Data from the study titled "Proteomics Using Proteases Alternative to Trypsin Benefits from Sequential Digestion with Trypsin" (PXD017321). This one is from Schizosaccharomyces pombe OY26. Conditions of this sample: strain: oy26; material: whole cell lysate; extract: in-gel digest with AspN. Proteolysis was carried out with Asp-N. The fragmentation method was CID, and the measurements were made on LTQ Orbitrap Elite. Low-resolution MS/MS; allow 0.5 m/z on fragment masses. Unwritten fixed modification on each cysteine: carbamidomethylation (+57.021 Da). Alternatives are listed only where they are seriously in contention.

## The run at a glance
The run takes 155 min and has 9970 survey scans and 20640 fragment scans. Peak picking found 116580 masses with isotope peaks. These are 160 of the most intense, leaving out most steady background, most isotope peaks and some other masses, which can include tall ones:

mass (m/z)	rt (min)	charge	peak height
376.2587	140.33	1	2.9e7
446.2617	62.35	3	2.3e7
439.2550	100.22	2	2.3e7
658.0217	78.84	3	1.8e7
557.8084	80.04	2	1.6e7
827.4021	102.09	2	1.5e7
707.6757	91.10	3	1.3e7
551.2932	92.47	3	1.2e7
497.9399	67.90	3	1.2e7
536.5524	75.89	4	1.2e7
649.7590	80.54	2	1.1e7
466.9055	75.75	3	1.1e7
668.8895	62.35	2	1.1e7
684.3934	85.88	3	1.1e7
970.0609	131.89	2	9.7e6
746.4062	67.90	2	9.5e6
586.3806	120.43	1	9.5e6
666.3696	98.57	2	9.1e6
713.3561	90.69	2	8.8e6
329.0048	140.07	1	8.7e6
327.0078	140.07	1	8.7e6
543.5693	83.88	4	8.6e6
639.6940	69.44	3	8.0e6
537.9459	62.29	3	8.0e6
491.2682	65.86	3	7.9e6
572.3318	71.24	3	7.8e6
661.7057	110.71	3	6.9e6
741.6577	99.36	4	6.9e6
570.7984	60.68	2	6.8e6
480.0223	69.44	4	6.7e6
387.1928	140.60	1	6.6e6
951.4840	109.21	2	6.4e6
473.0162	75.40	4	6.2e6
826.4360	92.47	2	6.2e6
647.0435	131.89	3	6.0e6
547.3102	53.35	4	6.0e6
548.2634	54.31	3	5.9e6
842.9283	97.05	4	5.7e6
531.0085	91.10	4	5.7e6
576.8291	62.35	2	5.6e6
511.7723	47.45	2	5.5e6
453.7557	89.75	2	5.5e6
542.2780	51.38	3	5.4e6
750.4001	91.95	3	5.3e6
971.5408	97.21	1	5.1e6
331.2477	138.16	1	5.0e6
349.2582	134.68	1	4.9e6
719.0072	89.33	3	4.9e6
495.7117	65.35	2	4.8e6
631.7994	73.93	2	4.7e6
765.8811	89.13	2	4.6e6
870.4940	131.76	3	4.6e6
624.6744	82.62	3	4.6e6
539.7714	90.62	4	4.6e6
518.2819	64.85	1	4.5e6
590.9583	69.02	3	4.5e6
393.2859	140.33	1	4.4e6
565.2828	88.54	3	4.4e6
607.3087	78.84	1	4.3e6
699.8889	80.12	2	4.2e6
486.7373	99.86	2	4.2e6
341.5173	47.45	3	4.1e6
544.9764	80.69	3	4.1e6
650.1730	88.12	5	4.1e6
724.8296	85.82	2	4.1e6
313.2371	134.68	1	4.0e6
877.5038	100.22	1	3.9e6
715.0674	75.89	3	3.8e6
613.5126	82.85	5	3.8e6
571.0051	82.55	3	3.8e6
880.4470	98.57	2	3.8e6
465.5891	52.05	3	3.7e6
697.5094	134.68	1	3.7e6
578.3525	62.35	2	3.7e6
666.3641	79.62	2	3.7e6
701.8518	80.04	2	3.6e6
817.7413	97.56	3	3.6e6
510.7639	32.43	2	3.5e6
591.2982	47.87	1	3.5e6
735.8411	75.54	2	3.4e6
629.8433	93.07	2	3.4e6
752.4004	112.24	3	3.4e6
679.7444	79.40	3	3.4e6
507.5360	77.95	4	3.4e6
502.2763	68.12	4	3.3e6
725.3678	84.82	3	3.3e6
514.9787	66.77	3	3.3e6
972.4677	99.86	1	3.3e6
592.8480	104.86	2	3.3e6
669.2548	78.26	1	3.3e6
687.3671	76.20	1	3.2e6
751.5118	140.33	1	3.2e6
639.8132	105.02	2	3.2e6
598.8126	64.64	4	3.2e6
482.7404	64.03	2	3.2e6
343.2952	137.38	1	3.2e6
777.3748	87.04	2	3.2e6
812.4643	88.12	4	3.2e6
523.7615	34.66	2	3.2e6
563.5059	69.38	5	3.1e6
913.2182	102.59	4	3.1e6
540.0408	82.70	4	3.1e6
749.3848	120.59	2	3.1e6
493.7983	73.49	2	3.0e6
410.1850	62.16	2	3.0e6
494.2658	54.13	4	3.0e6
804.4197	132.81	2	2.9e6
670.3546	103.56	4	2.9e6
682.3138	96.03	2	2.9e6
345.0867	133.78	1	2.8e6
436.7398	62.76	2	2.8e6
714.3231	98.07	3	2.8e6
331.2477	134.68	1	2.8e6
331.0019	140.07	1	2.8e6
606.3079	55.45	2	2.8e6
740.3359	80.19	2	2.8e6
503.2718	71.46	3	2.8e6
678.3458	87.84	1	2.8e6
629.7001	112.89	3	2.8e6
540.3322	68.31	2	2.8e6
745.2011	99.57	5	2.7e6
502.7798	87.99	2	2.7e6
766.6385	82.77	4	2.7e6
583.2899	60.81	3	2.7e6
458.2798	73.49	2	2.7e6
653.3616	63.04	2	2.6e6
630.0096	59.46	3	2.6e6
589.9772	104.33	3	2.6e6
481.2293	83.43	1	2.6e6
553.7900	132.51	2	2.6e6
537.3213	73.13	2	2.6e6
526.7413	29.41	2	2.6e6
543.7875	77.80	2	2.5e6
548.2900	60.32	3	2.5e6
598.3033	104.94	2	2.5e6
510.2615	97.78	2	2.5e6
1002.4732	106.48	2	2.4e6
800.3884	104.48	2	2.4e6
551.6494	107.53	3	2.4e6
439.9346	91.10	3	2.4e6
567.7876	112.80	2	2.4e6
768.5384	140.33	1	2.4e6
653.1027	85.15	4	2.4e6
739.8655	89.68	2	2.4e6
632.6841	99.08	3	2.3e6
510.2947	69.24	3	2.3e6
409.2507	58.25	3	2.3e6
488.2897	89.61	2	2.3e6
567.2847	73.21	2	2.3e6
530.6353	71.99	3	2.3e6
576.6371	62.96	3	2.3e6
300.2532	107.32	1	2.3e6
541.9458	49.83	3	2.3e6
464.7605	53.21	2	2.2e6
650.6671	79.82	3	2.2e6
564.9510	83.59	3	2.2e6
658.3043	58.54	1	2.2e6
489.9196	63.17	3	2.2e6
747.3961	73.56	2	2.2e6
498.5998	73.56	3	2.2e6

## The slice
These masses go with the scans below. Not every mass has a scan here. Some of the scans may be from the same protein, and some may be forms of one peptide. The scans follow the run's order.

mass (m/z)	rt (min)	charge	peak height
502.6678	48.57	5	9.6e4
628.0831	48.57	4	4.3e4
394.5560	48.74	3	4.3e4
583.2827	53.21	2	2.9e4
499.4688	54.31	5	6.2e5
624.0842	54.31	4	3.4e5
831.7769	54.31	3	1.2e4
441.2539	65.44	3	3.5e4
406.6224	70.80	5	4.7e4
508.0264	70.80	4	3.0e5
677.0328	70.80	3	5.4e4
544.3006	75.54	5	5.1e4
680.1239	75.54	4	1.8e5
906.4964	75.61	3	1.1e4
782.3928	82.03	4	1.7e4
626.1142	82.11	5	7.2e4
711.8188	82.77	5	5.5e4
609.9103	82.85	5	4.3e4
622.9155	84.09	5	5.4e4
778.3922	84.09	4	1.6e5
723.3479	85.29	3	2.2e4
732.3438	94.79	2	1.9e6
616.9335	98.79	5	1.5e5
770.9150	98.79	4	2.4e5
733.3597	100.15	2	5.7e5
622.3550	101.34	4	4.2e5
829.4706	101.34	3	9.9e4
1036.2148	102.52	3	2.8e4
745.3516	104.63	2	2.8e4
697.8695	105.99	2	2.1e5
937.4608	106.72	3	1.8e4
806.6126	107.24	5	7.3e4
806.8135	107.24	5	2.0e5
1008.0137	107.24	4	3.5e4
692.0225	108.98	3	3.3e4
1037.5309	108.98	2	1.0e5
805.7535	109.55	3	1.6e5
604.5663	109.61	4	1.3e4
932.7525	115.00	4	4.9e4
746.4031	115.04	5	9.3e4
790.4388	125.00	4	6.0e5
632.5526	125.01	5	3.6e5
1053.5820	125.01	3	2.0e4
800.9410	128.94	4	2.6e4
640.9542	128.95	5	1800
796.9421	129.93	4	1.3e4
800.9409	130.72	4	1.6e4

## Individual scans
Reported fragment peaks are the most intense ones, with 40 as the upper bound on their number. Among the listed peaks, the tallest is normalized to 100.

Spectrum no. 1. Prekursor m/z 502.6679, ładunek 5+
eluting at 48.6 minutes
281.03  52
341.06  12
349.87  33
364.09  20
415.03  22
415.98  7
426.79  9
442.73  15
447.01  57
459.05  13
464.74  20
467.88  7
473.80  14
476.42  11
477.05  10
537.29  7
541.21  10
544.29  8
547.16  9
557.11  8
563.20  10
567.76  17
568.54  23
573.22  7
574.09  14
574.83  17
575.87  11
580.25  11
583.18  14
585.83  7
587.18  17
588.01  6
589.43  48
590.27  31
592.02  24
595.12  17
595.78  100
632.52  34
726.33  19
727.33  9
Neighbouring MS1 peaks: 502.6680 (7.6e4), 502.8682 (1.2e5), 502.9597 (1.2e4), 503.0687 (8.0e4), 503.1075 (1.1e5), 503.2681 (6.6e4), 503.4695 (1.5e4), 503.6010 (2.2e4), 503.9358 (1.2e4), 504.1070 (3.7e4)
Interpreted peaks: 595.78 = y16^3; 589.43 = b5; 726.33 = b6 +H; 364.09 = b6^2; 727.33 = b6 M+1
Candidate peptides:
* DRAVFHPALRNVSEKPM[Oxidation]KVNGQ - probable
Source protein: Glucose-6-phosphate isomerase (pgi1, P78917)

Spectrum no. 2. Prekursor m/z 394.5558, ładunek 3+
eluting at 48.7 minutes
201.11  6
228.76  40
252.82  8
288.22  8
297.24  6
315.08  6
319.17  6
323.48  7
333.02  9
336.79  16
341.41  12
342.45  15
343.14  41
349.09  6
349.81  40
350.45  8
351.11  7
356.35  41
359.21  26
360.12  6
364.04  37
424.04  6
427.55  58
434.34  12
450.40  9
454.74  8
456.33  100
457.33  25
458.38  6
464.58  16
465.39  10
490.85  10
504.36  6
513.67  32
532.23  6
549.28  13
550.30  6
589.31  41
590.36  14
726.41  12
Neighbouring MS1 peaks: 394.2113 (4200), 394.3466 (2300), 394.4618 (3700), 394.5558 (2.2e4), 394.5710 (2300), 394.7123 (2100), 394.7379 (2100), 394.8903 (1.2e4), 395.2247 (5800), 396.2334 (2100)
Relative to scan 1, the neutral mass is about 1327.66 Da lighter. Recurring here: scan 1's b5, b6 and b6^2.
Interpreted peaks: 288.22 = y2 +LR; 359.21 = y3 +A; 456.33 = y4 +P; 228.76 = y4^2; 297.24 = y5^2 +H; 356.35 = y9^3; 343.14 = b3 +DRA; 589.31 = b5 +VF; 726.41 = b6 +H; 364.04 = b6^2; 504.36 = b9^2 +PAL; 336.79 = b9^3; 360.12 = y3 M+1; 457.33 = y4 M+1; 590.36 = b5 M+1
Candidate peptides:
* DRAVFHPALR - secure
Source protein: Glucose-6-phosphate isomerase (pgi1, P78917)

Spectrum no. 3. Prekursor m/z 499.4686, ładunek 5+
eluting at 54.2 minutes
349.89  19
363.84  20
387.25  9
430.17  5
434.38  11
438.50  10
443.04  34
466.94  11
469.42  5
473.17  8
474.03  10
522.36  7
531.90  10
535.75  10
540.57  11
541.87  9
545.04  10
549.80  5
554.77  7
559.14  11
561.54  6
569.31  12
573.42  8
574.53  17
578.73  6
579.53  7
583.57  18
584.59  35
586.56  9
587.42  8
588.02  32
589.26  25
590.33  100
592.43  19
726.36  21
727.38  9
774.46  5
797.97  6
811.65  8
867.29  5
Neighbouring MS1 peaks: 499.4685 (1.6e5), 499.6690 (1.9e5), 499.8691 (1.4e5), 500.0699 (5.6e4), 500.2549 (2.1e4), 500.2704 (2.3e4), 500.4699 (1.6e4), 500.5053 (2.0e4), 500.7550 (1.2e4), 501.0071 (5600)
Compared with scan 1, this peptide measures about 16.00 Da lighter. The peaks in common include scan 1's b6 and b6^2. Moved by the same mass, divided by the ion's charge: that scan's y16^3 to 590.33.
Interpreted peaks: 545.04 = y5; 387.25 = y7^2 +PM; 590.33 = y16^3; 726.36 = b6; 363.84 = b6^2; 531.90 = b14^3; 574.53 = b15^3 +K; 727.38 = b6 M+1
Candidate peptides:
* DRAVFHPALRNVSEKPMKVNGQ - probable
Source protein: Glucose-6-phosphate isomerase (pgi1, P78917)

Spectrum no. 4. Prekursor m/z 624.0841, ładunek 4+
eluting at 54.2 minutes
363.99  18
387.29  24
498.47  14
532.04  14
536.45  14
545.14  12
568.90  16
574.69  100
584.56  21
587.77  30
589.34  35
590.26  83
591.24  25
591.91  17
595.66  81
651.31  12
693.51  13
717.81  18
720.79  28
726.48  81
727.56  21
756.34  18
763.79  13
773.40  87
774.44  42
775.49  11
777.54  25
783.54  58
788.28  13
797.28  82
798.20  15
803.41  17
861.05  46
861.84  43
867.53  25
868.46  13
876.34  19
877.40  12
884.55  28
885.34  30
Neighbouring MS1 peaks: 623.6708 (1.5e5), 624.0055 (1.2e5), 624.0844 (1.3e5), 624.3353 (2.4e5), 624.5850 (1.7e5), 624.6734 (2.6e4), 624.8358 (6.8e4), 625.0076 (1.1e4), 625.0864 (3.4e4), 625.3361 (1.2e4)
Same neutral mass as scan 3, at another charge and at about the same time. Recurring here: scan 3's b6, b6^2, b15^3, y5, y7^2 and y16^3.
Interpreted peaks: 545.14 = y5; 773.40 = y7 +PM; 387.29 = y7^2; 590.26 = y16^3; 589.34 = b5; 726.48 = b6 +H; 363.99 = b6^2; 797.28 = b14^2; 861.05 = b15^2 +K; 574.69 = b15^3; 756.34 = y7-NH3; 884.55 = y16^2 or y8-NH3; 727.56 = b6 M+1; 774.44 = y7 M+1
Candidate peptides:
* DRAVFHPALRNVSEKPMKVNGQ - probable
Source protein: Glucose-6-phosphate isomerase (pgi1, P78917)

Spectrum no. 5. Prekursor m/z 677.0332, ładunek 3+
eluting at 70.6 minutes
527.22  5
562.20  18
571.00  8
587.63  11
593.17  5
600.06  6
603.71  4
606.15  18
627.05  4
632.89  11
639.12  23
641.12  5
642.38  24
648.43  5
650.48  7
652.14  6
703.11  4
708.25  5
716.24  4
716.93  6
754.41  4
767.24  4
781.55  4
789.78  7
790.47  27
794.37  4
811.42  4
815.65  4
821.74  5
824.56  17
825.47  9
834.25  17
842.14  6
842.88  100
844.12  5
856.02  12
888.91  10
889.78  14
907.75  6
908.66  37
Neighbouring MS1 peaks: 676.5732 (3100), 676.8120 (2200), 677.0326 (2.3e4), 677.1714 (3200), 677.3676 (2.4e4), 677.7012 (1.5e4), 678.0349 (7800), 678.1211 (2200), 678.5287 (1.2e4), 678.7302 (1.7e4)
Interpreted peaks: 842.88 = y14^2; 562.20 = y14^3; 824.56 = b14^2; 888.91 = b15^2 +E; 642.38 = b16^3 +F
Candidate peptides:
* DVMPGVRKVLRHMKEFS - probable
Source protein: Glucose-6-phosphate isomerase (pgi1, P78917)

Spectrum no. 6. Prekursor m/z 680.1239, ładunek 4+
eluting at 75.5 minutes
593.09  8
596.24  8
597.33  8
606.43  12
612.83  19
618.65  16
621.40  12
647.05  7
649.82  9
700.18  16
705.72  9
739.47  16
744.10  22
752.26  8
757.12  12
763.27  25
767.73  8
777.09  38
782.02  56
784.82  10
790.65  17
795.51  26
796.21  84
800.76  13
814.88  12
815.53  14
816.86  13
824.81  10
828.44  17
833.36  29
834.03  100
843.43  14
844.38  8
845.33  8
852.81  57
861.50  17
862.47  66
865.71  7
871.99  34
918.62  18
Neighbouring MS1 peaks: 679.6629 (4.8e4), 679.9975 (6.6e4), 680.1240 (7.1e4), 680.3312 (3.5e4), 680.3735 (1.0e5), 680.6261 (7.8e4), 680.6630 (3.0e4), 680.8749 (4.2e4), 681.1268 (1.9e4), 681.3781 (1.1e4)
Interpreted peaks: 815.53 = y9; 845.33 = y17^2; 843.43 = b8; 647.05 = b12^2; 739.47 = b14^2 +GK; 777.09 = b22^3; 796.21 = b23^3 +G; 852.81 = b25^3 +IG
Candidate peptides:
* DAVRSGAWKGYTGKPIKSIVNVGIGGS - secure
Source protein: Glucose-6-phosphate isomerase (pgi1, P78917)

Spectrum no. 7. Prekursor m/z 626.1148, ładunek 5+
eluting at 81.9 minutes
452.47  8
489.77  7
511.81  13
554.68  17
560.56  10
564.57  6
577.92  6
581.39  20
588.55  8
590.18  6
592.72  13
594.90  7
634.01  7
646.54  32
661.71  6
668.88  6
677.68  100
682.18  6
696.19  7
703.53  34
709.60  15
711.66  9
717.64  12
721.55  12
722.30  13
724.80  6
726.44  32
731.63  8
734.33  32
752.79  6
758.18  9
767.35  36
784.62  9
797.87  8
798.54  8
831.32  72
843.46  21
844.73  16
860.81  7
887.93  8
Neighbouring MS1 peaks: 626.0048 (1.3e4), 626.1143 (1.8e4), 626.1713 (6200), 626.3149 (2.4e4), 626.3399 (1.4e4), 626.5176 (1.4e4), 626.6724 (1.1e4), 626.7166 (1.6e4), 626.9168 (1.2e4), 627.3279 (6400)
Interpreted peaks: 560.56 = y11^2; 677.68 = y13^2 +SM[Oxidation]; 734.33 = y14^2 +L; 797.87 = y15^2 +Q; 646.54 = b10^2; 767.35 = b12^2 +LQ; 831.32 = b13^2 +Q
Candidate peptides:
* DQYLHRFPAYLQQLSM[Oxidation]ESNGKAITRSG - probable
Source protein: Glucose-6-phosphate isomerase (pgi1, P78917)

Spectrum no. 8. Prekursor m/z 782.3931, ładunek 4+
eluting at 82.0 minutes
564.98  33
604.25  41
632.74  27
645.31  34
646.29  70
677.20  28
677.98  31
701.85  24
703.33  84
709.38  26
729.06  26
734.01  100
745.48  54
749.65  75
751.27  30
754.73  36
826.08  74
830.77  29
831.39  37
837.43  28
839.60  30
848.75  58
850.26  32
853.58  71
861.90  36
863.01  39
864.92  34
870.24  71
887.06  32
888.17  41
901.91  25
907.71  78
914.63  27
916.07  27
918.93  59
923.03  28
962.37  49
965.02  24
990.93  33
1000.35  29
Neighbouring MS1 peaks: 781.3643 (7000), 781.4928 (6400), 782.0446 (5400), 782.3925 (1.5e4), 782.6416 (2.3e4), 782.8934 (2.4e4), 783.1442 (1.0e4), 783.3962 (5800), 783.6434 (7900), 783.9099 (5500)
Same neutral mass as scan 7, in a different charge state and at about the same time. The peaks in common include scan 7's b13^2, y13^2 and y14^2.
Interpreted peaks: 604.25 = y6; 677.20 = y13^2; 734.01 = y14^2 +L; 861.90 = y16^2 +QQ; 918.93 = y17^2 +L; 1000.35 = y18^2 +Y; 907.71 = y24^3; 564.98 = b9^2; 831.39 = b13^2
Candidate peptides:
* DQYLHRFPAYLQQLSM[Oxidation]ESNGKAITRSG - probable
Source protein: Glucose-6-phosphate isomerase (pgi1, P78917)

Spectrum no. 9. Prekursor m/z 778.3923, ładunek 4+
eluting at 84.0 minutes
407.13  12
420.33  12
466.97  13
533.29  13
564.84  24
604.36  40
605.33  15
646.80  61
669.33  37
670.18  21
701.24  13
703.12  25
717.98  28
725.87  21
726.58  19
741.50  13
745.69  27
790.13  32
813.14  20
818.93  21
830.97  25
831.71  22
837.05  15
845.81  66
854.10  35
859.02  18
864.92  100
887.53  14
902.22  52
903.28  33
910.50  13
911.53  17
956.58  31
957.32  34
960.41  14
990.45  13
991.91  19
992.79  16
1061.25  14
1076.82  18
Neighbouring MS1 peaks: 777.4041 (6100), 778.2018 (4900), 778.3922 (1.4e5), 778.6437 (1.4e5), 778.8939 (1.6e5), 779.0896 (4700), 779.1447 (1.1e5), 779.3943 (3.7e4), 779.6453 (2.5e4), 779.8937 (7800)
Compared with scan 7, this peptide measures about 16.00 Da lighter. The peaks in common include that scan's b13^2. Shifted by that mass, divided by the ion's charge: that scan's y13^2 to 669.33, y14^2 to 725.87, y15^2 to 790.13.
Interpreted peaks: 533.29 = y5; 604.36 = y6 +A; 990.45 = y10; 669.33 = y13^2 +SME; 725.87 = y14^2 +L; 790.13 = y15^2 +Q; 854.10 = y16^2 +Q; 910.50 = y17^2 +L; 991.91 = y18^2 +Y; 818.93 = y22^3; 902.22 = y24^3 +LH; 956.58 = y25^3 +Y; 813.14 = b6; 960.41 = b7 +F; 564.84 = b9^2 +PA; 830.97 = b13^2; 887.53 = b14^2 +L; 1061.25 = b17^2 +SME; 407.13 = b3 or b6^2; 605.33 = y6 M+1
Candidate peptides:
* DQYLHRFPAYLQQLSMESNGKAITRSG - secure
Source protein: Glucose-6-phosphate isomerase (pgi1, P78917)

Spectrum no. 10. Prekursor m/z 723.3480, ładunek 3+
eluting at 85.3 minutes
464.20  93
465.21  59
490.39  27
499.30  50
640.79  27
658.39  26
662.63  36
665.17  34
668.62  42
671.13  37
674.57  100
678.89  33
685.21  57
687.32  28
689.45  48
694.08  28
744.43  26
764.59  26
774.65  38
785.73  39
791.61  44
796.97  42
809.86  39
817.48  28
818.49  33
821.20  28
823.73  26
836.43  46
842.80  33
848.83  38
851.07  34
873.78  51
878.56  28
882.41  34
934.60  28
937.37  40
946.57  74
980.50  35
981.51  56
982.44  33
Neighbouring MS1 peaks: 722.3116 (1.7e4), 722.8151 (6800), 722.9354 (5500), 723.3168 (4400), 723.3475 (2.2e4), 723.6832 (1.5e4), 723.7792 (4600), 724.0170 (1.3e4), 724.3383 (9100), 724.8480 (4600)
Interpreted peaks: 689.45 = y6; 836.43 = y7 +F; 937.37 = y8 +T; 685.21 = y17^3; 499.30 = b8^2; 882.41 = b15^2; 946.57 = b16^2 +K
Candidate peptides:
* DSSRFEKFSFTFNGLKEE - probable
Source protein: Glucose-6-phosphate isomerase (pgi1, P78917)

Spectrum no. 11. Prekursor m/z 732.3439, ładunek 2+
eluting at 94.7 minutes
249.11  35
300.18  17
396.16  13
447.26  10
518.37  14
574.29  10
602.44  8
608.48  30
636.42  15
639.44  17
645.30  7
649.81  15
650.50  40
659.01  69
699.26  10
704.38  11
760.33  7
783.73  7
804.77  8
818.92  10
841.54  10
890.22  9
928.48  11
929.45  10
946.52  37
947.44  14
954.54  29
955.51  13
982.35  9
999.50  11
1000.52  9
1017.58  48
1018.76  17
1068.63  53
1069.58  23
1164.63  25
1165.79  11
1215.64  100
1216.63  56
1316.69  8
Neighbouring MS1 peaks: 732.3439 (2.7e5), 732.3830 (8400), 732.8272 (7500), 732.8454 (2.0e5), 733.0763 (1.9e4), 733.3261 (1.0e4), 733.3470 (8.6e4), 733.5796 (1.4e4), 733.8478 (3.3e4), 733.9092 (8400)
Interpreted peaks: 249.11 = y2 +TE; 396.16 = y3 +F; 760.33 = y6 +HIN; 946.52 = y8 +GE; 1017.58 = y9 +A; 1164.63 = y10 +F; 639.44 = y11^2 +L; 300.18 = b3 +DAL; 447.26 = b4 +F; 518.37 = b5 +A; 704.38 = b7 +GE; 841.54 = b8 +H; 954.54 = b9 +I; 1068.63 = b10 +N; 1215.64 = b11 +F; 608.48 = b11^2; 1316.69 = b12 +T; 659.01 = b12^2; 928.48 = y8-H2O; 999.50 = y9-H2O; 947.44 = y8 M+1; 955.51 = b9 M+1; 1018.76 = y9 M+1; 1069.58 = b10 M+1; 1165.79 = y10 M+1; 1216.63 = b11 M+1
Candidate peptides:
* DALFAGEHINFTE - secure
Source protein: Glucose-6-phosphate isomerase (pgi1, P78917)

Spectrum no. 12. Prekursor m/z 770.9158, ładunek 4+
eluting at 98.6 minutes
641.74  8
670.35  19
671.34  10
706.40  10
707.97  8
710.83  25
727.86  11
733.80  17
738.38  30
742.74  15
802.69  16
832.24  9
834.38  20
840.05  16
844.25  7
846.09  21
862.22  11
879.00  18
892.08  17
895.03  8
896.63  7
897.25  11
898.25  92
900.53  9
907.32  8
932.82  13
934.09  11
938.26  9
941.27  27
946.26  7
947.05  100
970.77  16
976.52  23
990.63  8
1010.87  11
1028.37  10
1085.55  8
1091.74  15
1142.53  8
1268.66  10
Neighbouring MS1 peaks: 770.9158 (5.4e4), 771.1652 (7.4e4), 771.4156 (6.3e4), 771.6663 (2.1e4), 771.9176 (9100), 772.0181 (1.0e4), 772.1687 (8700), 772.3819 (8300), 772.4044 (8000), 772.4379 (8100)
Interpreted peaks: 670.35 = y6; 1028.37 = y9 +ETK; 834.38 = y15^2; 898.25 = y16^2 +K; 802.69 = y22^3; 707.97 = b13^2; 970.77 = b18^2; 1091.74 = b20^2 +LE; 1142.53 = b21^2 +T; 895.03 = b25^3; 1085.55 = b10-NH3; 1268.66 = b12-H2O; 862.22 = b16-H2O^2 or b24^3; 671.34 = y6 M+1
Candidate peptides:
* DQFGVELGKKLAKNVLAQLETKGDVENH - secure
Source protein: Glucose-6-phosphate isomerase (pgi1, P78917)

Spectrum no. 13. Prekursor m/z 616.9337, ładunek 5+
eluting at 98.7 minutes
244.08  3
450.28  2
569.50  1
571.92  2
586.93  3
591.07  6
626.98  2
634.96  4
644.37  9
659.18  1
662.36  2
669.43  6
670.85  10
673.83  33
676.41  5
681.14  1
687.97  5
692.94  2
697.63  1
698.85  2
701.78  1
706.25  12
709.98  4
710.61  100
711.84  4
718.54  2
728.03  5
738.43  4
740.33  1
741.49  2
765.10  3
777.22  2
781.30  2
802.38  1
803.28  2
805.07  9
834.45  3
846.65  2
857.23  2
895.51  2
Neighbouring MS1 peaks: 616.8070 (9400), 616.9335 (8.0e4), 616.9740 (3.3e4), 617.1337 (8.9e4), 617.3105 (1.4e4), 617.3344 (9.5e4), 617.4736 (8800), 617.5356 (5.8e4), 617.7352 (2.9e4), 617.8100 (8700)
Interpreted peaks: 450.28 = y8^2; 670.85 = y12^2; 244.08 = b2 +DQ; 676.41 = b6
Candidate peptides:
* DQFGVELGKKLAKNVLAQLETKGDVENH - probable
Source protein: Glucose-6-phosphate isomerase (pgi1, P78917)

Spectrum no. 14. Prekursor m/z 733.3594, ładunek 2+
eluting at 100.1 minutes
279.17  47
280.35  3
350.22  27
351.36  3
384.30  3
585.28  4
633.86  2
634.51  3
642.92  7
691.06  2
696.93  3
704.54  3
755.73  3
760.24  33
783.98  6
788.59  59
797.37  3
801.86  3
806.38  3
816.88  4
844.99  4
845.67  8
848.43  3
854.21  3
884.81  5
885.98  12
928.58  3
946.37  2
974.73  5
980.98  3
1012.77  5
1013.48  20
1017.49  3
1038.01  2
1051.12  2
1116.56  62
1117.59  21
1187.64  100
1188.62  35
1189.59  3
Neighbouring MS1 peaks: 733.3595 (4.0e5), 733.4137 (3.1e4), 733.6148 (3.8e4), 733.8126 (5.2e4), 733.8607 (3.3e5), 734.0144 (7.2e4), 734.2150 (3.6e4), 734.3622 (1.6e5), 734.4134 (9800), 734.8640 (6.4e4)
Interpreted peaks: 279.17 = y2 +PY; 350.22 = y3 +A; 928.58 = y8; 1017.49 = b9; 1116.56 = b10 +V; 1187.64 = b11 +A; 351.36 = y3 M+1; 1117.59 = b10 M+1; 1188.62 = b11 M+1
Candidate peptides:
* DFFGAQTHLVAPY - probable
Source protein: Glucose-6-phosphate isomerase (pgi1, P78917)

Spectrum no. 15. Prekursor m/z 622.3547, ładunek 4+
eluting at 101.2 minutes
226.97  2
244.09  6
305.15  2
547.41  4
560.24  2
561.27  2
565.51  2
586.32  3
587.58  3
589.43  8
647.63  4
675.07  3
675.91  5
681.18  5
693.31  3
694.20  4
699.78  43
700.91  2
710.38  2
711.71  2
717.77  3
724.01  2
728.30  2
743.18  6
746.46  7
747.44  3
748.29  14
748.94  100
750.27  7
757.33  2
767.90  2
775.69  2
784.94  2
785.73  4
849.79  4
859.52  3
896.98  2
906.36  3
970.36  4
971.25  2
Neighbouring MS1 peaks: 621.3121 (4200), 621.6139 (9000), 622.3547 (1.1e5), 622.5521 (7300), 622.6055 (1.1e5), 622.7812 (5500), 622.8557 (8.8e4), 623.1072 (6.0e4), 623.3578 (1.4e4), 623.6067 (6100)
Interpreted peaks: 305.15 = y3 +TKG; 746.46 = y7; 859.52 = y8 +L; 849.79 = y16^2; 699.78 = y20^3; 244.09 = b2 +DQ; 748.29 = y14-H2O^2 or y14-NH3^2; 747.44 = y7 M+1
Candidate peptides:
* DQFGVELGKKLAKNVLAQLETKG - secure
Source protein: Glucose-6-phosphate isomerase (pgi1, P78917)

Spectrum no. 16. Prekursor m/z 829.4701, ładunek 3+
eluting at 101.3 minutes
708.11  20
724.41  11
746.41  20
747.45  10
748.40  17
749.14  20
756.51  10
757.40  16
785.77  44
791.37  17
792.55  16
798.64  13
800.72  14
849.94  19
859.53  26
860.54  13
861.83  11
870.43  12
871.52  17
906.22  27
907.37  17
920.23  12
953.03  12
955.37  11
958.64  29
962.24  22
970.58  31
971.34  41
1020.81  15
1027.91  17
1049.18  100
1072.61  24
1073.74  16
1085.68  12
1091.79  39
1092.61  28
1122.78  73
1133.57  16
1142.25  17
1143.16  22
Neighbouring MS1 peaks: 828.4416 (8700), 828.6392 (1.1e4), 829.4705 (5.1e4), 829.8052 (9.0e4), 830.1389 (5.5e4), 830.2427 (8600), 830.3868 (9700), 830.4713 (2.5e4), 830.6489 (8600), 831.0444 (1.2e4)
Against scan 12, the neutral mass is about 594.25 Da lighter. Recurring here: scan 12's b13^2, b20^2 and b21^2.
Interpreted peaks: 746.41 = y7; 859.53 = y8 +L; 958.64 = y9 +V; 1072.61 = y10 +N; 906.22 = y17^2; 708.11 = b13^2; 1091.79 = b20^2; 1142.25 = b21^2 +T; 970.58 = y18^2 or b18^2; 747.45 = y7 M+1; 860.54 = y8 M+1; 1073.74 = y10 M+1
Candidate peptides:
* DQFGVELGKKLAKNVLAQLETKG - probable
Source protein: Glucose-6-phosphate isomerase (pgi1, P78917)

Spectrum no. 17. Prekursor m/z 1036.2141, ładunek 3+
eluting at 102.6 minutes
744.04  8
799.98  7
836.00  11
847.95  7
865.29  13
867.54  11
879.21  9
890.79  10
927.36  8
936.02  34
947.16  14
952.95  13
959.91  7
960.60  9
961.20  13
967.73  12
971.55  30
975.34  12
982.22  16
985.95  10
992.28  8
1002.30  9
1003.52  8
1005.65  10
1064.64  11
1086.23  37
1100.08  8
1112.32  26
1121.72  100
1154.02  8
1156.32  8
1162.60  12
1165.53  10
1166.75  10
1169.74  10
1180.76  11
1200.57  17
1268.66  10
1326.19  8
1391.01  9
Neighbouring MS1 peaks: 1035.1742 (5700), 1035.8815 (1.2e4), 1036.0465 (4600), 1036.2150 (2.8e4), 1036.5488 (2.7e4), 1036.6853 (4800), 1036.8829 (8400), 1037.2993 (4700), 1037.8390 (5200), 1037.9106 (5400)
Interpreted peaks: 865.29 = y8; 1064.64 = y10 +QA; 1165.53 = y11 +T; 799.98 = b14^2; 879.21 = b16^2 +AS; 936.02 = b17^2 +L; 1169.74 = b22^2; 1391.01 = b26^2
Candidate peptides:
* DEDAIARKMKLLTIASLATQAPNNTLSYG as its M+1 isotope - probable
Source protein: Eukaryotic translation initiation factor 3 subunit M (eif3m, Q09722)

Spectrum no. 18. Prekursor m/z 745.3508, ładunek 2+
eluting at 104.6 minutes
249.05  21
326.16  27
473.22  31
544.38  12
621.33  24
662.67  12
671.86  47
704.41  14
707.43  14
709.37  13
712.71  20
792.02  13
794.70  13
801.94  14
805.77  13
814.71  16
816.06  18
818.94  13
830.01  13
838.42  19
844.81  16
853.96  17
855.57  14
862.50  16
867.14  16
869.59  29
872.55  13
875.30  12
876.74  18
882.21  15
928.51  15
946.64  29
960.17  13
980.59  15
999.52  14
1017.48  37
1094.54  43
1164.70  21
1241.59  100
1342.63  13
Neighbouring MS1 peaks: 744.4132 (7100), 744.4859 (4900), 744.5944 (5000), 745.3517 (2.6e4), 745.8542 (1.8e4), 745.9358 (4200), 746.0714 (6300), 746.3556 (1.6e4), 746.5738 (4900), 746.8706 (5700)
Relative to scan 11, this peptide measures about 26.01 Da heavier. The peaks in common include scan 11's y2 and y9. Moved by the same mass: scan 11's b3 to 326.16, b4 to 473.22, b5 to 544.38, b9 to 980.59, b10 to 1094.54.
Interpreted peaks: 249.05 = y2 +TE; 1017.48 = y9; 326.16 = b3 +[Delta:H(2)C(2)]-DAL; 473.22 = b4 +F; 544.38 = b5 +A; 980.59 = b9; 1094.54 = b10 +N; 1241.59 = b11 +F; 621.33 = b11^2; 1342.63 = b12 +T; 671.86 = b12^2; 928.51 = y8-H2O; 999.52 = y9-H2O
Candidate peptides:
* [Delta:H(2)C(2)]-DALFAGEHINFTE - probable
Source protein: Glucose-6-phosphate isomerase (pgi1, P78917)

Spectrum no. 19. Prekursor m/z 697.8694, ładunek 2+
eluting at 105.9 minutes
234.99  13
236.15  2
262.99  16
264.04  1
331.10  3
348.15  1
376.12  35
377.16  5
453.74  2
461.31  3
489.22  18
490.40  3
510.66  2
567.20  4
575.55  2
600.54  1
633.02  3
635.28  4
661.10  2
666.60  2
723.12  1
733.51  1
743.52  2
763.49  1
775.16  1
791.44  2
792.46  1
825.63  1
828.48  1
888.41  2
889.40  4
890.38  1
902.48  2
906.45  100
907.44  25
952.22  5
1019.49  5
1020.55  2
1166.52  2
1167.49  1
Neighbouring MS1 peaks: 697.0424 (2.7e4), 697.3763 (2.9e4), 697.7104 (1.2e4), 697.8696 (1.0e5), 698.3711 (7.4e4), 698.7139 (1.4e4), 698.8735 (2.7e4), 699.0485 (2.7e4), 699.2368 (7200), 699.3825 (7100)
Interpreted peaks: 567.20 = y5; 906.45 = y8 +PIE; 453.74 = y8^2; 1019.49 = y9 +I; 262.99 = b2 +DF; 376.12 = b3 +L; 489.22 = b4 +I; 1166.52 = b10; 889.40 = y8-NH3; 234.99 = a2; 461.31 = a4; 377.16 = b3 M+1; 490.40 = b4 M+1; 890.38 = y8-NH3 M+1; 907.44 = y8 M+1; 1020.55 = y9 M+1; 1167.49 = b10 M+1
Candidate peptides:
* DFLIPIESHNPI - probable
Source protein: Glucose-6-phosphate isomerase (pgi1, P78917)

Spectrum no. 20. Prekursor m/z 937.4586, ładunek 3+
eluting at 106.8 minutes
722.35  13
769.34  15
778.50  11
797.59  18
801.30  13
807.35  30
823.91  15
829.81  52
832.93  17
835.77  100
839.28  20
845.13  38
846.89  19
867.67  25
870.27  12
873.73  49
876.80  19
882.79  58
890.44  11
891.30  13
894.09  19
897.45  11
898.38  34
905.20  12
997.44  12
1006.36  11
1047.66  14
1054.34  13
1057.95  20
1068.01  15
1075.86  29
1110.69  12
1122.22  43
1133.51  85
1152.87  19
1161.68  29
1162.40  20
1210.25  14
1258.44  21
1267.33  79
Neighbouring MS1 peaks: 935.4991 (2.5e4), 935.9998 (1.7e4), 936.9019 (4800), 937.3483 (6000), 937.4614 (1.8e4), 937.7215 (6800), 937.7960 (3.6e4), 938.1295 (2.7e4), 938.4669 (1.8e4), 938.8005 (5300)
Interpreted peaks: 1047.66 = y9; 870.27 = y22^3; 722.35 = b6; 997.44 = b8 +KF; 797.59 = b13^2; 1075.86 = b18^2; 1133.51 = b19^2 +D; 1161.68 = b20^2 +G; 1210.25 = b21^2 +P; 845.13 = b22^3 +I; 882.79 = b15^2 or b23^3
Candidate peptides:
* DSSRFEKFSFTFNGLKEEDGPILF - probable
Source protein: Glucose-6-phosphate isomerase (pgi1, P78917)

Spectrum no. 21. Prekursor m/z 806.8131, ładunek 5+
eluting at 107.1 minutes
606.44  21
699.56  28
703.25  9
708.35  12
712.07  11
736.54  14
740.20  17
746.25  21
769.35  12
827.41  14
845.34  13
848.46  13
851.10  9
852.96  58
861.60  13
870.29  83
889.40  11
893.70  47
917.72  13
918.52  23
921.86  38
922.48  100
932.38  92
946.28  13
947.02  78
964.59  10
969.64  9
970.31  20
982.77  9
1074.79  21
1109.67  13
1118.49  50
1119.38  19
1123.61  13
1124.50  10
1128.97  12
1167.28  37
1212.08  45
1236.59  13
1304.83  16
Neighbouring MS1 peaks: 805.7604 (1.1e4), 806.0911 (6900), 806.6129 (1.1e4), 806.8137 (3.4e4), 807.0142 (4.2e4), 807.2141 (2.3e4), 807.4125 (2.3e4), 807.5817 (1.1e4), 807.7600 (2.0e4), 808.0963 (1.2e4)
Interpreted peaks: 699.56 = y7; 827.41 = y8 +Q; 964.59 = y9 +H; 1123.61 = b10; 1236.59 = b11 +L; 712.07 = b12^2 +W; 1074.79 = y19-H2O^2; 1124.50 = b10 M+1
Candidate peptides:
* DMVNYTTGKILWGEPGTNSQHSFFQLIHQGTKLIPA as its M+1 isotope - probable
Source protein: Glucose-6-phosphate isomerase (pgi1, P78917)

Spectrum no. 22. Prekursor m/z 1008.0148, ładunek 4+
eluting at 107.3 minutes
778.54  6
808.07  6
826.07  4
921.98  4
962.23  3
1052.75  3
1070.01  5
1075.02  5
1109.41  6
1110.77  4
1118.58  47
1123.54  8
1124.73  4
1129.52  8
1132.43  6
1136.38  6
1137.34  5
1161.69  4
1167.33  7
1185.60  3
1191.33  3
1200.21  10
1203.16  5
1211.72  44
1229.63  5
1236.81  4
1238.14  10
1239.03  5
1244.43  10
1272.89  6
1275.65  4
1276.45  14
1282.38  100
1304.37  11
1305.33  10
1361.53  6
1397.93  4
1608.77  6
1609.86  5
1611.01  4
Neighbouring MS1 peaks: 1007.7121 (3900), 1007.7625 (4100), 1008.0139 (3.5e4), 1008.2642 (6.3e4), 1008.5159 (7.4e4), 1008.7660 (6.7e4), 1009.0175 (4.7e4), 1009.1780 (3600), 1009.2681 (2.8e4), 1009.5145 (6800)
Interpreted peaks: 1275.65 = y23^2; 1304.37 = y24^2 +G; 1123.54 = b10; 1236.81 = b11 +L; 1608.77 = b14 +WGE; 1282.38 = b23^2; 1244.43 = b33^3; 1200.21 = b22-H2O^2; 1238.14 = b33-H2O^3; 1124.73 = b10 M+1; 1609.86 = b14 M+1
Candidate peptides:
* DMVNYTTGKILWGEPGTNSQHSFFQLIHQGTKLIPA - probable
Source protein: Glucose-6-phosphate isomerase (pgi1, P78917)

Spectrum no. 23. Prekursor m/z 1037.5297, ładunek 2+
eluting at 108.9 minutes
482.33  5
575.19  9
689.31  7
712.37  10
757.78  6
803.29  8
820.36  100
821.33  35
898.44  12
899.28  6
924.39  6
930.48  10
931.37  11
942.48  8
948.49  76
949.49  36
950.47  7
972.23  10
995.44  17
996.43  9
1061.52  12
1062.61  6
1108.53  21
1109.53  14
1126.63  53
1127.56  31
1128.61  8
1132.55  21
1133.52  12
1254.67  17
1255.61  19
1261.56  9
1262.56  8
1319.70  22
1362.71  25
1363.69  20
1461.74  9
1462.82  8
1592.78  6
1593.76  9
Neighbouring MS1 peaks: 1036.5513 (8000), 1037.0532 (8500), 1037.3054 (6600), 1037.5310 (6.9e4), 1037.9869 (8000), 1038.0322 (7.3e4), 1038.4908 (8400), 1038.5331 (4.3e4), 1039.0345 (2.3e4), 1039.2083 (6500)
Interpreted peaks: 820.36 = y7; 948.49 = y8 +K; 1061.52 = y9 +L; 1132.55 = y10 +A; 1261.56 = y11 +E; 1362.71 = y12 +T; 1461.74 = y13 +V; 1592.78 = y14 +M; 482.33 = b5; 712.37 = b7 +MV; 942.48 = b9 +TE; 1126.63 = b11 +AL; 1254.67 = b12 +K; 972.23 = b18^2; 803.29 = y7-NH3; 930.48 = y8-H2O; 931.37 = y8-NH3; 924.39 = b9-H2O; 995.44 = b10-H2O; 1108.53 = b11-H2O; 821.33 = y7 M+1; 949.49 = y8 M+1; 996.43 = b10-H2O M+1; 1062.61 = y9 M+1; 1109.53 = b11-H2O M+1; 1127.56 = b11 M+1; 1133.52 = y10 M+1; 1262.56 = y11 M+1; 1363.69 = y12 M+1; 1462.82 = y13 M+1
Candidate peptides:
* DLGPVMVTEALKPYGQENL - secure
Source protein: Glucose-6-phosphate isomerase (pgi1, P78917)

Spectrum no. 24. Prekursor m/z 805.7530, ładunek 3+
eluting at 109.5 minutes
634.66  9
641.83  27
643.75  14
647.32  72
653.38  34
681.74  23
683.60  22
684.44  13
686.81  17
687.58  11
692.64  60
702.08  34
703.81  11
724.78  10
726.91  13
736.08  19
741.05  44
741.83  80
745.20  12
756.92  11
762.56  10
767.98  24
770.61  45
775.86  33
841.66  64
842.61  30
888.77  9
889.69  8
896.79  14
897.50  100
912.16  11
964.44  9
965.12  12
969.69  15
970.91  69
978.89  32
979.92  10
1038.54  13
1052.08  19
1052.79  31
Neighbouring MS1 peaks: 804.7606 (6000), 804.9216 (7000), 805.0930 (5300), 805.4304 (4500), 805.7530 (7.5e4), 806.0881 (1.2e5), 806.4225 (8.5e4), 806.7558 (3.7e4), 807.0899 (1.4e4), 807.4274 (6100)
Interpreted peaks: 634.66 = b11^2; 741.05 = b13^2 +VN; 978.89 = b17^2; 1052.08 = b18^2 +F; 702.08 = b18^3; 969.69 = b17-H2O^2
Candidate peptides:
* DEAVRELVQRAVNSPKYFFF - uncertain
Source protein: Eukaryotic translation initiation factor 3 subunit M (eif3m, Q09722), if the peptide is right

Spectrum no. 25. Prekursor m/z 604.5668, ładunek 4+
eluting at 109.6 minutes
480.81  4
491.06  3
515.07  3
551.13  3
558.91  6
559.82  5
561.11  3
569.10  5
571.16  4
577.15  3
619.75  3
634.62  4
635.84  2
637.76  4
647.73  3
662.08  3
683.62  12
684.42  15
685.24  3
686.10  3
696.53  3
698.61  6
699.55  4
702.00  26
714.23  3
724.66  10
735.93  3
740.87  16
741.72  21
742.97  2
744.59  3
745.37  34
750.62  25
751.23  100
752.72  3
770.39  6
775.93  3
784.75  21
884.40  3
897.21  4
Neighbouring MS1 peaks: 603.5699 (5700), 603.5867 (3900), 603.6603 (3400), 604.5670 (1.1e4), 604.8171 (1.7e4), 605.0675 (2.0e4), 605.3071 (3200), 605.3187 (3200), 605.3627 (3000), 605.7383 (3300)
Interpreted peaks: 751.23 = y5; 724.66 = y18^3; 571.16 = b5; 740.87 = b13^2; 784.75 = b14^2 +S; 702.00 = b18^3
Candidate peptides:
* DEAVRELVQRAVNSPKYFFF - probable
Source protein: Eukaryotic translation initiation factor 3 subunit M (eif3m, Q09722)

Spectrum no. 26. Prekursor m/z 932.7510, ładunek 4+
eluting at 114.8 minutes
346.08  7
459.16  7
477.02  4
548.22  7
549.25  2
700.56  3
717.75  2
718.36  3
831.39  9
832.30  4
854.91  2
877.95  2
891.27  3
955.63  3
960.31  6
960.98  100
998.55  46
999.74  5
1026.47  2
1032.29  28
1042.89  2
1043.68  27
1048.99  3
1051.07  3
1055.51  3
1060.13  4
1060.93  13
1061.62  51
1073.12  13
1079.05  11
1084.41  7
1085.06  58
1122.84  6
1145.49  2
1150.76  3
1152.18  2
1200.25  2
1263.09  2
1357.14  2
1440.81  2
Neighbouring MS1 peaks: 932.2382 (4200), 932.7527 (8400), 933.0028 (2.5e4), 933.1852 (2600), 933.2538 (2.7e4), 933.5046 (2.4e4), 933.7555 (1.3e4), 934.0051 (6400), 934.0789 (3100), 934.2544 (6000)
Interpreted peaks: 700.56 = y18^3; 1263.09 = y22^2; 1032.29 = y27^3; 1085.06 = y29^3 +AS; 477.02 = b4; 548.22 = b5 +A; 1043.68 = y9-NH3; 346.08 = b3-H2O; 459.16 = b4-H2O; 831.39 = b8-H2O or y7-NH3; 960.98 = b26^3 or y25^3; 998.55 = y26^3 or b27^3; 1060.93 = y28^3 or y9; 549.25 = b5 M+1
Candidate peptides:
* [Acetyl]-SFSLASTLPAWQAVQTHYESVGKHLVLKELFAK - probable
Source protein: Glucose-6-phosphate isomerase (pgi1, P78917)

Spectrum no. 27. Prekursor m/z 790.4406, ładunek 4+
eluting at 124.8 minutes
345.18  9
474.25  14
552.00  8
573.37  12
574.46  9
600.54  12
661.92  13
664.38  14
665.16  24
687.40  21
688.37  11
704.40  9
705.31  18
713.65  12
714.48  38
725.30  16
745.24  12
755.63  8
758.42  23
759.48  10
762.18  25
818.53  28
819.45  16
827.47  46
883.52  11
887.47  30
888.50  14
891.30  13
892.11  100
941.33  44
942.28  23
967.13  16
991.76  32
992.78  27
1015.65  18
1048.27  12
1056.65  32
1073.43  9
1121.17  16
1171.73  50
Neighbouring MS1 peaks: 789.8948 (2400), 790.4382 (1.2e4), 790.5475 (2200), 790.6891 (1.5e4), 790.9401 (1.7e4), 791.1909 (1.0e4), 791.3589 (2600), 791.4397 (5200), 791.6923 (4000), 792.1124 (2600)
Interpreted peaks: 345.18 = y3 +GLR; 474.25 = y4 +E; 573.37 = y5 +V; 687.40 = y6 +N; 758.42 = y7 +A; 887.47 = y8 +E; 1015.65 = y9 +K; 600.54 = y11^2 +LA; 664.38 = y12^2 +K; 827.47 = y15^2 +LLV; 552.00 = y15^3; 941.33 = y17^2 +VE; 991.76 = y18^2 +T; 705.31 = b6; 759.48 = y7 M+1; 888.50 = y8 M+1
Candidate peptides:
* DFSKNLITEETVELLVKLAKEANVEGLR - secure
Source protein: Glucose-6-phosphate isomerase (pgi1, P78917)

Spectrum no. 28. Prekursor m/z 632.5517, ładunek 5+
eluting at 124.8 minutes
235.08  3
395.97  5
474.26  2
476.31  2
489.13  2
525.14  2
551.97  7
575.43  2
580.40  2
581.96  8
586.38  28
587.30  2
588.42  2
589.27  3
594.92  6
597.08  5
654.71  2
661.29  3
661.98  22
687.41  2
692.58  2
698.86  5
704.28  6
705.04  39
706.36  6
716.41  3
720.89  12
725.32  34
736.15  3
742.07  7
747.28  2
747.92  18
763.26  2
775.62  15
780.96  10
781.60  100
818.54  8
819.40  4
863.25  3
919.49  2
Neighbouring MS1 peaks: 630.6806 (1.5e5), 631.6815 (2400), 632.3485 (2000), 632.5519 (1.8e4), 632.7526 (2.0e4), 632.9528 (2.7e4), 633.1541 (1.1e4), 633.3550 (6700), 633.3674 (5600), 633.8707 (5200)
Interpreted peaks: 474.26 = y4; 551.97 = y15^3; 594.92 = y16^3 +E; 781.60 = y21^3; 818.54 = b7; 235.08 = a2; 819.40 = b7 M+1
Candidate peptides:
* DFSKNLITEETVELLVKLAKEANVEGLR - probable
Source protein: Glucose-6-phosphate isomerase (pgi1, P78917)

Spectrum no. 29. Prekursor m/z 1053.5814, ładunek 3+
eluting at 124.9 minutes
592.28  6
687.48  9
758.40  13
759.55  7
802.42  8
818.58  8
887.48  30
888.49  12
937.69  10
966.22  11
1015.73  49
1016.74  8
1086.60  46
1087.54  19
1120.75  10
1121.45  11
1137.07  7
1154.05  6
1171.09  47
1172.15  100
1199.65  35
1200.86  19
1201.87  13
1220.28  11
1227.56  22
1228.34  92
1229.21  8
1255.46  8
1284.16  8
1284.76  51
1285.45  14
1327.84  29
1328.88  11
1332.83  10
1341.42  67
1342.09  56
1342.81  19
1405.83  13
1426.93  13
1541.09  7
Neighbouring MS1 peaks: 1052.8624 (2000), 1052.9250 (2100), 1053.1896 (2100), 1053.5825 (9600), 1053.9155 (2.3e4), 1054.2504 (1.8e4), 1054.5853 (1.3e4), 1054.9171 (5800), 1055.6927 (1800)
The same neutral mass as scan 27, in a different charge state and at about the same time. Recurring here: that scan's y6, y7 and y8.
Interpreted peaks: 687.48 = y6; 758.40 = y7 +A; 887.48 = y8 +E; 1086.60 = y10 +AK; 1199.65 = y11 +L; 1327.84 = y12 +K; 1426.93 = y13 +V; 1120.75 = y20^2; 1171.09 = y21^2 +T; 1284.16 = y23^2 +LI; 1341.42 = y24^2 +N; 966.22 = y26^3 +SK; 592.28 = b5; 1137.07 = b20^2; 1015.73 = y9 or y27^3; 1227.56 = y22^2 or b22-H2O^2; 759.55 = y7 M+1; 888.49 = y8 M+1; 1087.54 = y10 M+1; 1328.88 = y12 M+1
Candidate peptides:
* DFSKNLITEETVELLVKLAKEANVEGLR - secure
Source protein: Glucose-6-phosphate isomerase (pgi1, P78917)

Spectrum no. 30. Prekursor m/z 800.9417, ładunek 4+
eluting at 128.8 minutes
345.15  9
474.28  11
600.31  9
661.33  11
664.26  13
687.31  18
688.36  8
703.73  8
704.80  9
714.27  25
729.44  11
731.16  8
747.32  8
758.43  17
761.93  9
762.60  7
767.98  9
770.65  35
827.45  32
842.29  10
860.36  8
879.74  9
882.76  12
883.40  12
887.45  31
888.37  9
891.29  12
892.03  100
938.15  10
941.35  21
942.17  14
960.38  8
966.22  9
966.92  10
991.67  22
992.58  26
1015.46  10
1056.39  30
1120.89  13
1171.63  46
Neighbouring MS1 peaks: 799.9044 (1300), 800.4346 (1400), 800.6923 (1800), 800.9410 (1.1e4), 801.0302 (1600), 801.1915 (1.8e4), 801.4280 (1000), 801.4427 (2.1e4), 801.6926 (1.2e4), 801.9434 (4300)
Against scan 27, this peptide measures about 42.00 Da heavier. Recurring here: scan 27's y6, y7, y8, y9, y11^2, y15^2, y17^2 and y18^2. Shifted by that mass: scan 27's b6 to 747.32.
Interpreted peaks: 345.15 = y3 +GLR; 474.28 = y4 +E; 687.31 = y6 +NV; 758.43 = y7 +A; 887.45 = y8 +E; 1015.46 = y9 +K; 600.31 = y11^2 +LA; 770.65 = y14^2 +LVK; 827.45 = y15^2 +L; 941.35 = y17^2 +VE; 991.67 = y18^2 +T; 1056.39 = y19^2 +E; 1120.89 = y20^2 +E; 1171.63 = y21^2 +T; 747.32 = b6; 860.36 = b7 +I; 882.76 = y16-H2O^2; 960.38 = y26-H2O^3; 992.58 = b17-H2O^2; 729.44 = b6-H2O or b19^3; 688.36 = y6 M+1; 888.37 = y8 M+1
Candidate peptides:
* [Acetyl]-DFSKNLITEETVELLVKLAKEANVEGLR - probable
Source protein: Glucose-6-phosphate isomerase (pgi1, P78917)

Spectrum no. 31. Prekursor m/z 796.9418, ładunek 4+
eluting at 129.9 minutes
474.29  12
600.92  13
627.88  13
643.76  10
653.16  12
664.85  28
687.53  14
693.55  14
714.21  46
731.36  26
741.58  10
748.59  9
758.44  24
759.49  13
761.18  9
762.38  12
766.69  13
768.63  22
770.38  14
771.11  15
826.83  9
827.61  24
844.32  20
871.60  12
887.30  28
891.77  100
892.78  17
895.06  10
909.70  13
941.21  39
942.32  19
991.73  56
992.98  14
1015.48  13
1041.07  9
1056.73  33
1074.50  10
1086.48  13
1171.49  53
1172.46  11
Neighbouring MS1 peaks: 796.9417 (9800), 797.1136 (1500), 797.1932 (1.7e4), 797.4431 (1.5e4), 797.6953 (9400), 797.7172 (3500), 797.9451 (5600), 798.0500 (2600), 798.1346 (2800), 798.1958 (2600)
Against scan 27, this peptide measures about 26.00 Da heavier. The peaks in common include scan 27's y4, y6, y7, y8, y9, y17^2 and y18^2. Moved by the same mass: scan 27's b6 to 731.36.
Interpreted peaks: 474.29 = y4; 687.53 = y6 +NV; 758.44 = y7 +A; 887.30 = y8 +E; 1015.48 = y9 +K; 1086.48 = y10 +A; 770.38 = y14^2; 826.83 = y15^2 +L; 891.77 = y16^2 +E; 941.21 = y17^2 +V; 627.88 = y17^3; 991.73 = y18^2 +T; 1171.49 = y21^2 +TEE; 731.36 = b6; 844.32 = b7 +I; 1074.50 = b9 +TE; 1041.07 = b18-H2O^2; 714.21 = y13^2 or b6-NH3; 759.49 = y7 M+1
Candidate peptides:
* [Delta:H(2)C(2)]-DFSKNLITEETVELLVKLAKEANVEGLR - favoured
Source protein: Glucose-6-phosphate isomerase (pgi1, P78917), if the peptide is right

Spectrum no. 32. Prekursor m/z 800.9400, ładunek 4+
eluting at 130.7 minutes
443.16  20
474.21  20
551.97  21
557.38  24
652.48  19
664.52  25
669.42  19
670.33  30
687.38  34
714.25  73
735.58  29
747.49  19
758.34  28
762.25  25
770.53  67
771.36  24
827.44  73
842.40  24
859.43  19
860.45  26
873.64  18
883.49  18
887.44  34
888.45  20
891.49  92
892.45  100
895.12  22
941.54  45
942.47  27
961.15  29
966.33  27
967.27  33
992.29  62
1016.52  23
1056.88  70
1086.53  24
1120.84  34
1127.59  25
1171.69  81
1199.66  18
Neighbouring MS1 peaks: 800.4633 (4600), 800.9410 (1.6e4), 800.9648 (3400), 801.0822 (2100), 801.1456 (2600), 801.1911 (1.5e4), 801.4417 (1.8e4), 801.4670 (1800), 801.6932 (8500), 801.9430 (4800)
The same precursor as scan 30, but 2 min later. Shared peaks include that scan's y4, y6, y7, y8, y14^2, y15^2, y17^2 and y20^2.
Interpreted peaks: 474.21 = y4; 687.38 = y6 +NV; 758.34 = y7 +A; 887.44 = y8 +E; 1086.53 = y10 +AK; 1199.66 = y11 +L; 664.52 = y12^2 +K; 770.53 = y14^2 +LV; 827.44 = y15^2 +L; 551.97 = y15^3; 891.49 = y16^2 +E; 941.54 = y17^2 +V; 1120.84 = y20^2 +EET; 860.45 = b7; 669.42 = y6-H2O; 670.33 = y6-NH3; 842.40 = b7-H2O; 747.49 = b6 or y20^3; 888.45 = y8 M+1
Candidate peptides:
* [Acetyl]-DFSKNLITEETVELLVKLAKEANVEGLR - favoured
Source protein: Glucose-6-phosphate isomerase (pgi1, P78917), if the peptide is right

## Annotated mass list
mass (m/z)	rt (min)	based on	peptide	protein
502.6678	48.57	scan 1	DRAVFHPALRNVSEKPM[Oxidation]KVNGQ	pgi1
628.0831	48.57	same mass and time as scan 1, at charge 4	DRAVFHPALRNVSEKPM[Oxidation]KVNGQ	pgi1
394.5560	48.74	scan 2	DRAVFHPALR	pgi1
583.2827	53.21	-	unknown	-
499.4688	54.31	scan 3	DRAVFHPALRNVSEKPMKVNGQ	pgi1
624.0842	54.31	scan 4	DRAVFHPALRNVSEKPMKVNGQ	pgi1
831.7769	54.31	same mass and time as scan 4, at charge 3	DRAVFHPALRNVSEKPMKVNGQ	pgi1
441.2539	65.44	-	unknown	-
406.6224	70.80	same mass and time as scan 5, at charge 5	DVMPGVRKVLRHMKEFS	pgi1
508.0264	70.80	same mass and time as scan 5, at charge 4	DVMPGVRKVLRHMKEFS	pgi1
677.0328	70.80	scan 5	DVMPGVRKVLRHMKEFS	pgi1
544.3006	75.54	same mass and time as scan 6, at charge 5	DAVRSGAWKGYTGKPIKSIVNVGIGGS	pgi1
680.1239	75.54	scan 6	DAVRSGAWKGYTGKPIKSIVNVGIGGS	pgi1
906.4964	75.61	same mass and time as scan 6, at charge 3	DAVRSGAWKGYTGKPIKSIVNVGIGGS	pgi1
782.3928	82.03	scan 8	DQYLHRFPAYLQQLSM[Oxidation]ESNGKAITRSG	pgi1
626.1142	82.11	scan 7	DQYLHRFPAYLQQLSM[Oxidation]ESNGKAITRSG	pgi1
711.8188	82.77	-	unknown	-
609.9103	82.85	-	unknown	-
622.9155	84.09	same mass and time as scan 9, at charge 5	DQYLHRFPAYLQQLSMESNGKAITRSG	pgi1
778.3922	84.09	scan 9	DQYLHRFPAYLQQLSMESNGKAITRSG	pgi1
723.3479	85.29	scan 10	DSSRFEKFSFTFNGLKEE	pgi1
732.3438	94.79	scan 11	DALFAGEHINFTE	pgi1
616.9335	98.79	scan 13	DQFGVELGKKLAKNVLAQLETKGDVENH	pgi1
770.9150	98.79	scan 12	DQFGVELGKKLAKNVLAQLETKGDVENH	pgi1
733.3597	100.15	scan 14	DFFGAQTHLVAPY	pgi1
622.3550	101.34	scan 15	DQFGVELGKKLAKNVLAQLETKG	pgi1
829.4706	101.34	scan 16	DQFGVELGKKLAKNVLAQLETKG	pgi1
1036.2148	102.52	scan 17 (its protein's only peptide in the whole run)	DEDAIARKMKLLTIASLATQAPNNTLSYG as its M+1 isotope	eif3m (rests on one peptide)
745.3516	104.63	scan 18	[Delta:H(2)C(2)]-DALFAGEHINFTE	pgi1
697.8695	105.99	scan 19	DFLIPIESHNPI	pgi1
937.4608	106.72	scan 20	DSSRFEKFSFTFNGLKEEDGPILF	pgi1
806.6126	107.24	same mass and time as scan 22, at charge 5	DMVNYTTGKILWGEPGTNSQHSFFQLIHQGTKLIPA	pgi1
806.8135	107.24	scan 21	DMVNYTTGKILWGEPGTNSQHSFFQLIHQGTKLIPA as its M+1 isotope	pgi1
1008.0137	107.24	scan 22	DMVNYTTGKILWGEPGTNSQHSFFQLIHQGTKLIPA	pgi1
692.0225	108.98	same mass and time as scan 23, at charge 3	DLGPVMVTEALKPYGQENL	pgi1
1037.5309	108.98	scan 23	DLGPVMVTEALKPYGQENL	pgi1
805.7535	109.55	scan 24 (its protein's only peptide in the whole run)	DEAVRELVQRAVNSPKYFFF (only a guess)	eif3m, if the peptide is right (rests on one peptide)
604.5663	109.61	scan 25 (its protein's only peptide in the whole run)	DEAVRELVQRAVNSPKYFFF	eif3m (rests on one peptide)
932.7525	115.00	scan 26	[Acetyl]-SFSLASTLPAWQAVQTHYESVGKHLVLKELFAK	pgi1
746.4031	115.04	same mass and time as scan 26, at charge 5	[Acetyl]-SFSLASTLPAWQAVQTHYESVGKHLVLKELFAK	pgi1
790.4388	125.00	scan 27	DFSKNLITEETVELLVKLAKEANVEGLR	pgi1
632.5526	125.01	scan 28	DFSKNLITEETVELLVKLAKEANVEGLR	pgi1
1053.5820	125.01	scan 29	DFSKNLITEETVELLVKLAKEANVEGLR	pgi1
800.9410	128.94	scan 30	[Acetyl]-DFSKNLITEETVELLVKLAKEANVEGLR	pgi1
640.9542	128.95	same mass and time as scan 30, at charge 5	[Acetyl]-DFSKNLITEETVELLVKLAKEANVEGLR	pgi1
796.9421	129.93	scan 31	[Delta:H(2)C(2)]-DFSKNLITEETVELLVKLAKEANVEGLR (uncertain)	pgi1, if the peptide is right
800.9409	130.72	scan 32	[Acetyl]-DFSKNLITEETVELLVKLAKEANVEGLR (uncertain)	pgi1, if the peptide is right

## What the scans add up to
- Scans 1, 2, 3, 4, 5, 6, 7, 8, 9, 10, 11, 12, 13, 14, 15, 16, 18, 19, 20, 21, 22, 23, 26, 27, 28, 29 and 30: 16 peptides of Glucose-6-phosphate isomerase (pgi1, P78917). These scans cover residues 2-184, 334-421 and 508-535 of its 550 residues. Scans 31 and 32 may belong here too.
- Scans 17 and 25: 2 peptides of Eukaryotic translation initiation factor 3 subunit M (eif3m, Q09722). These scans cover residues 208-227 and 275-303 of its 402 residues. Scan 24 may belong here too.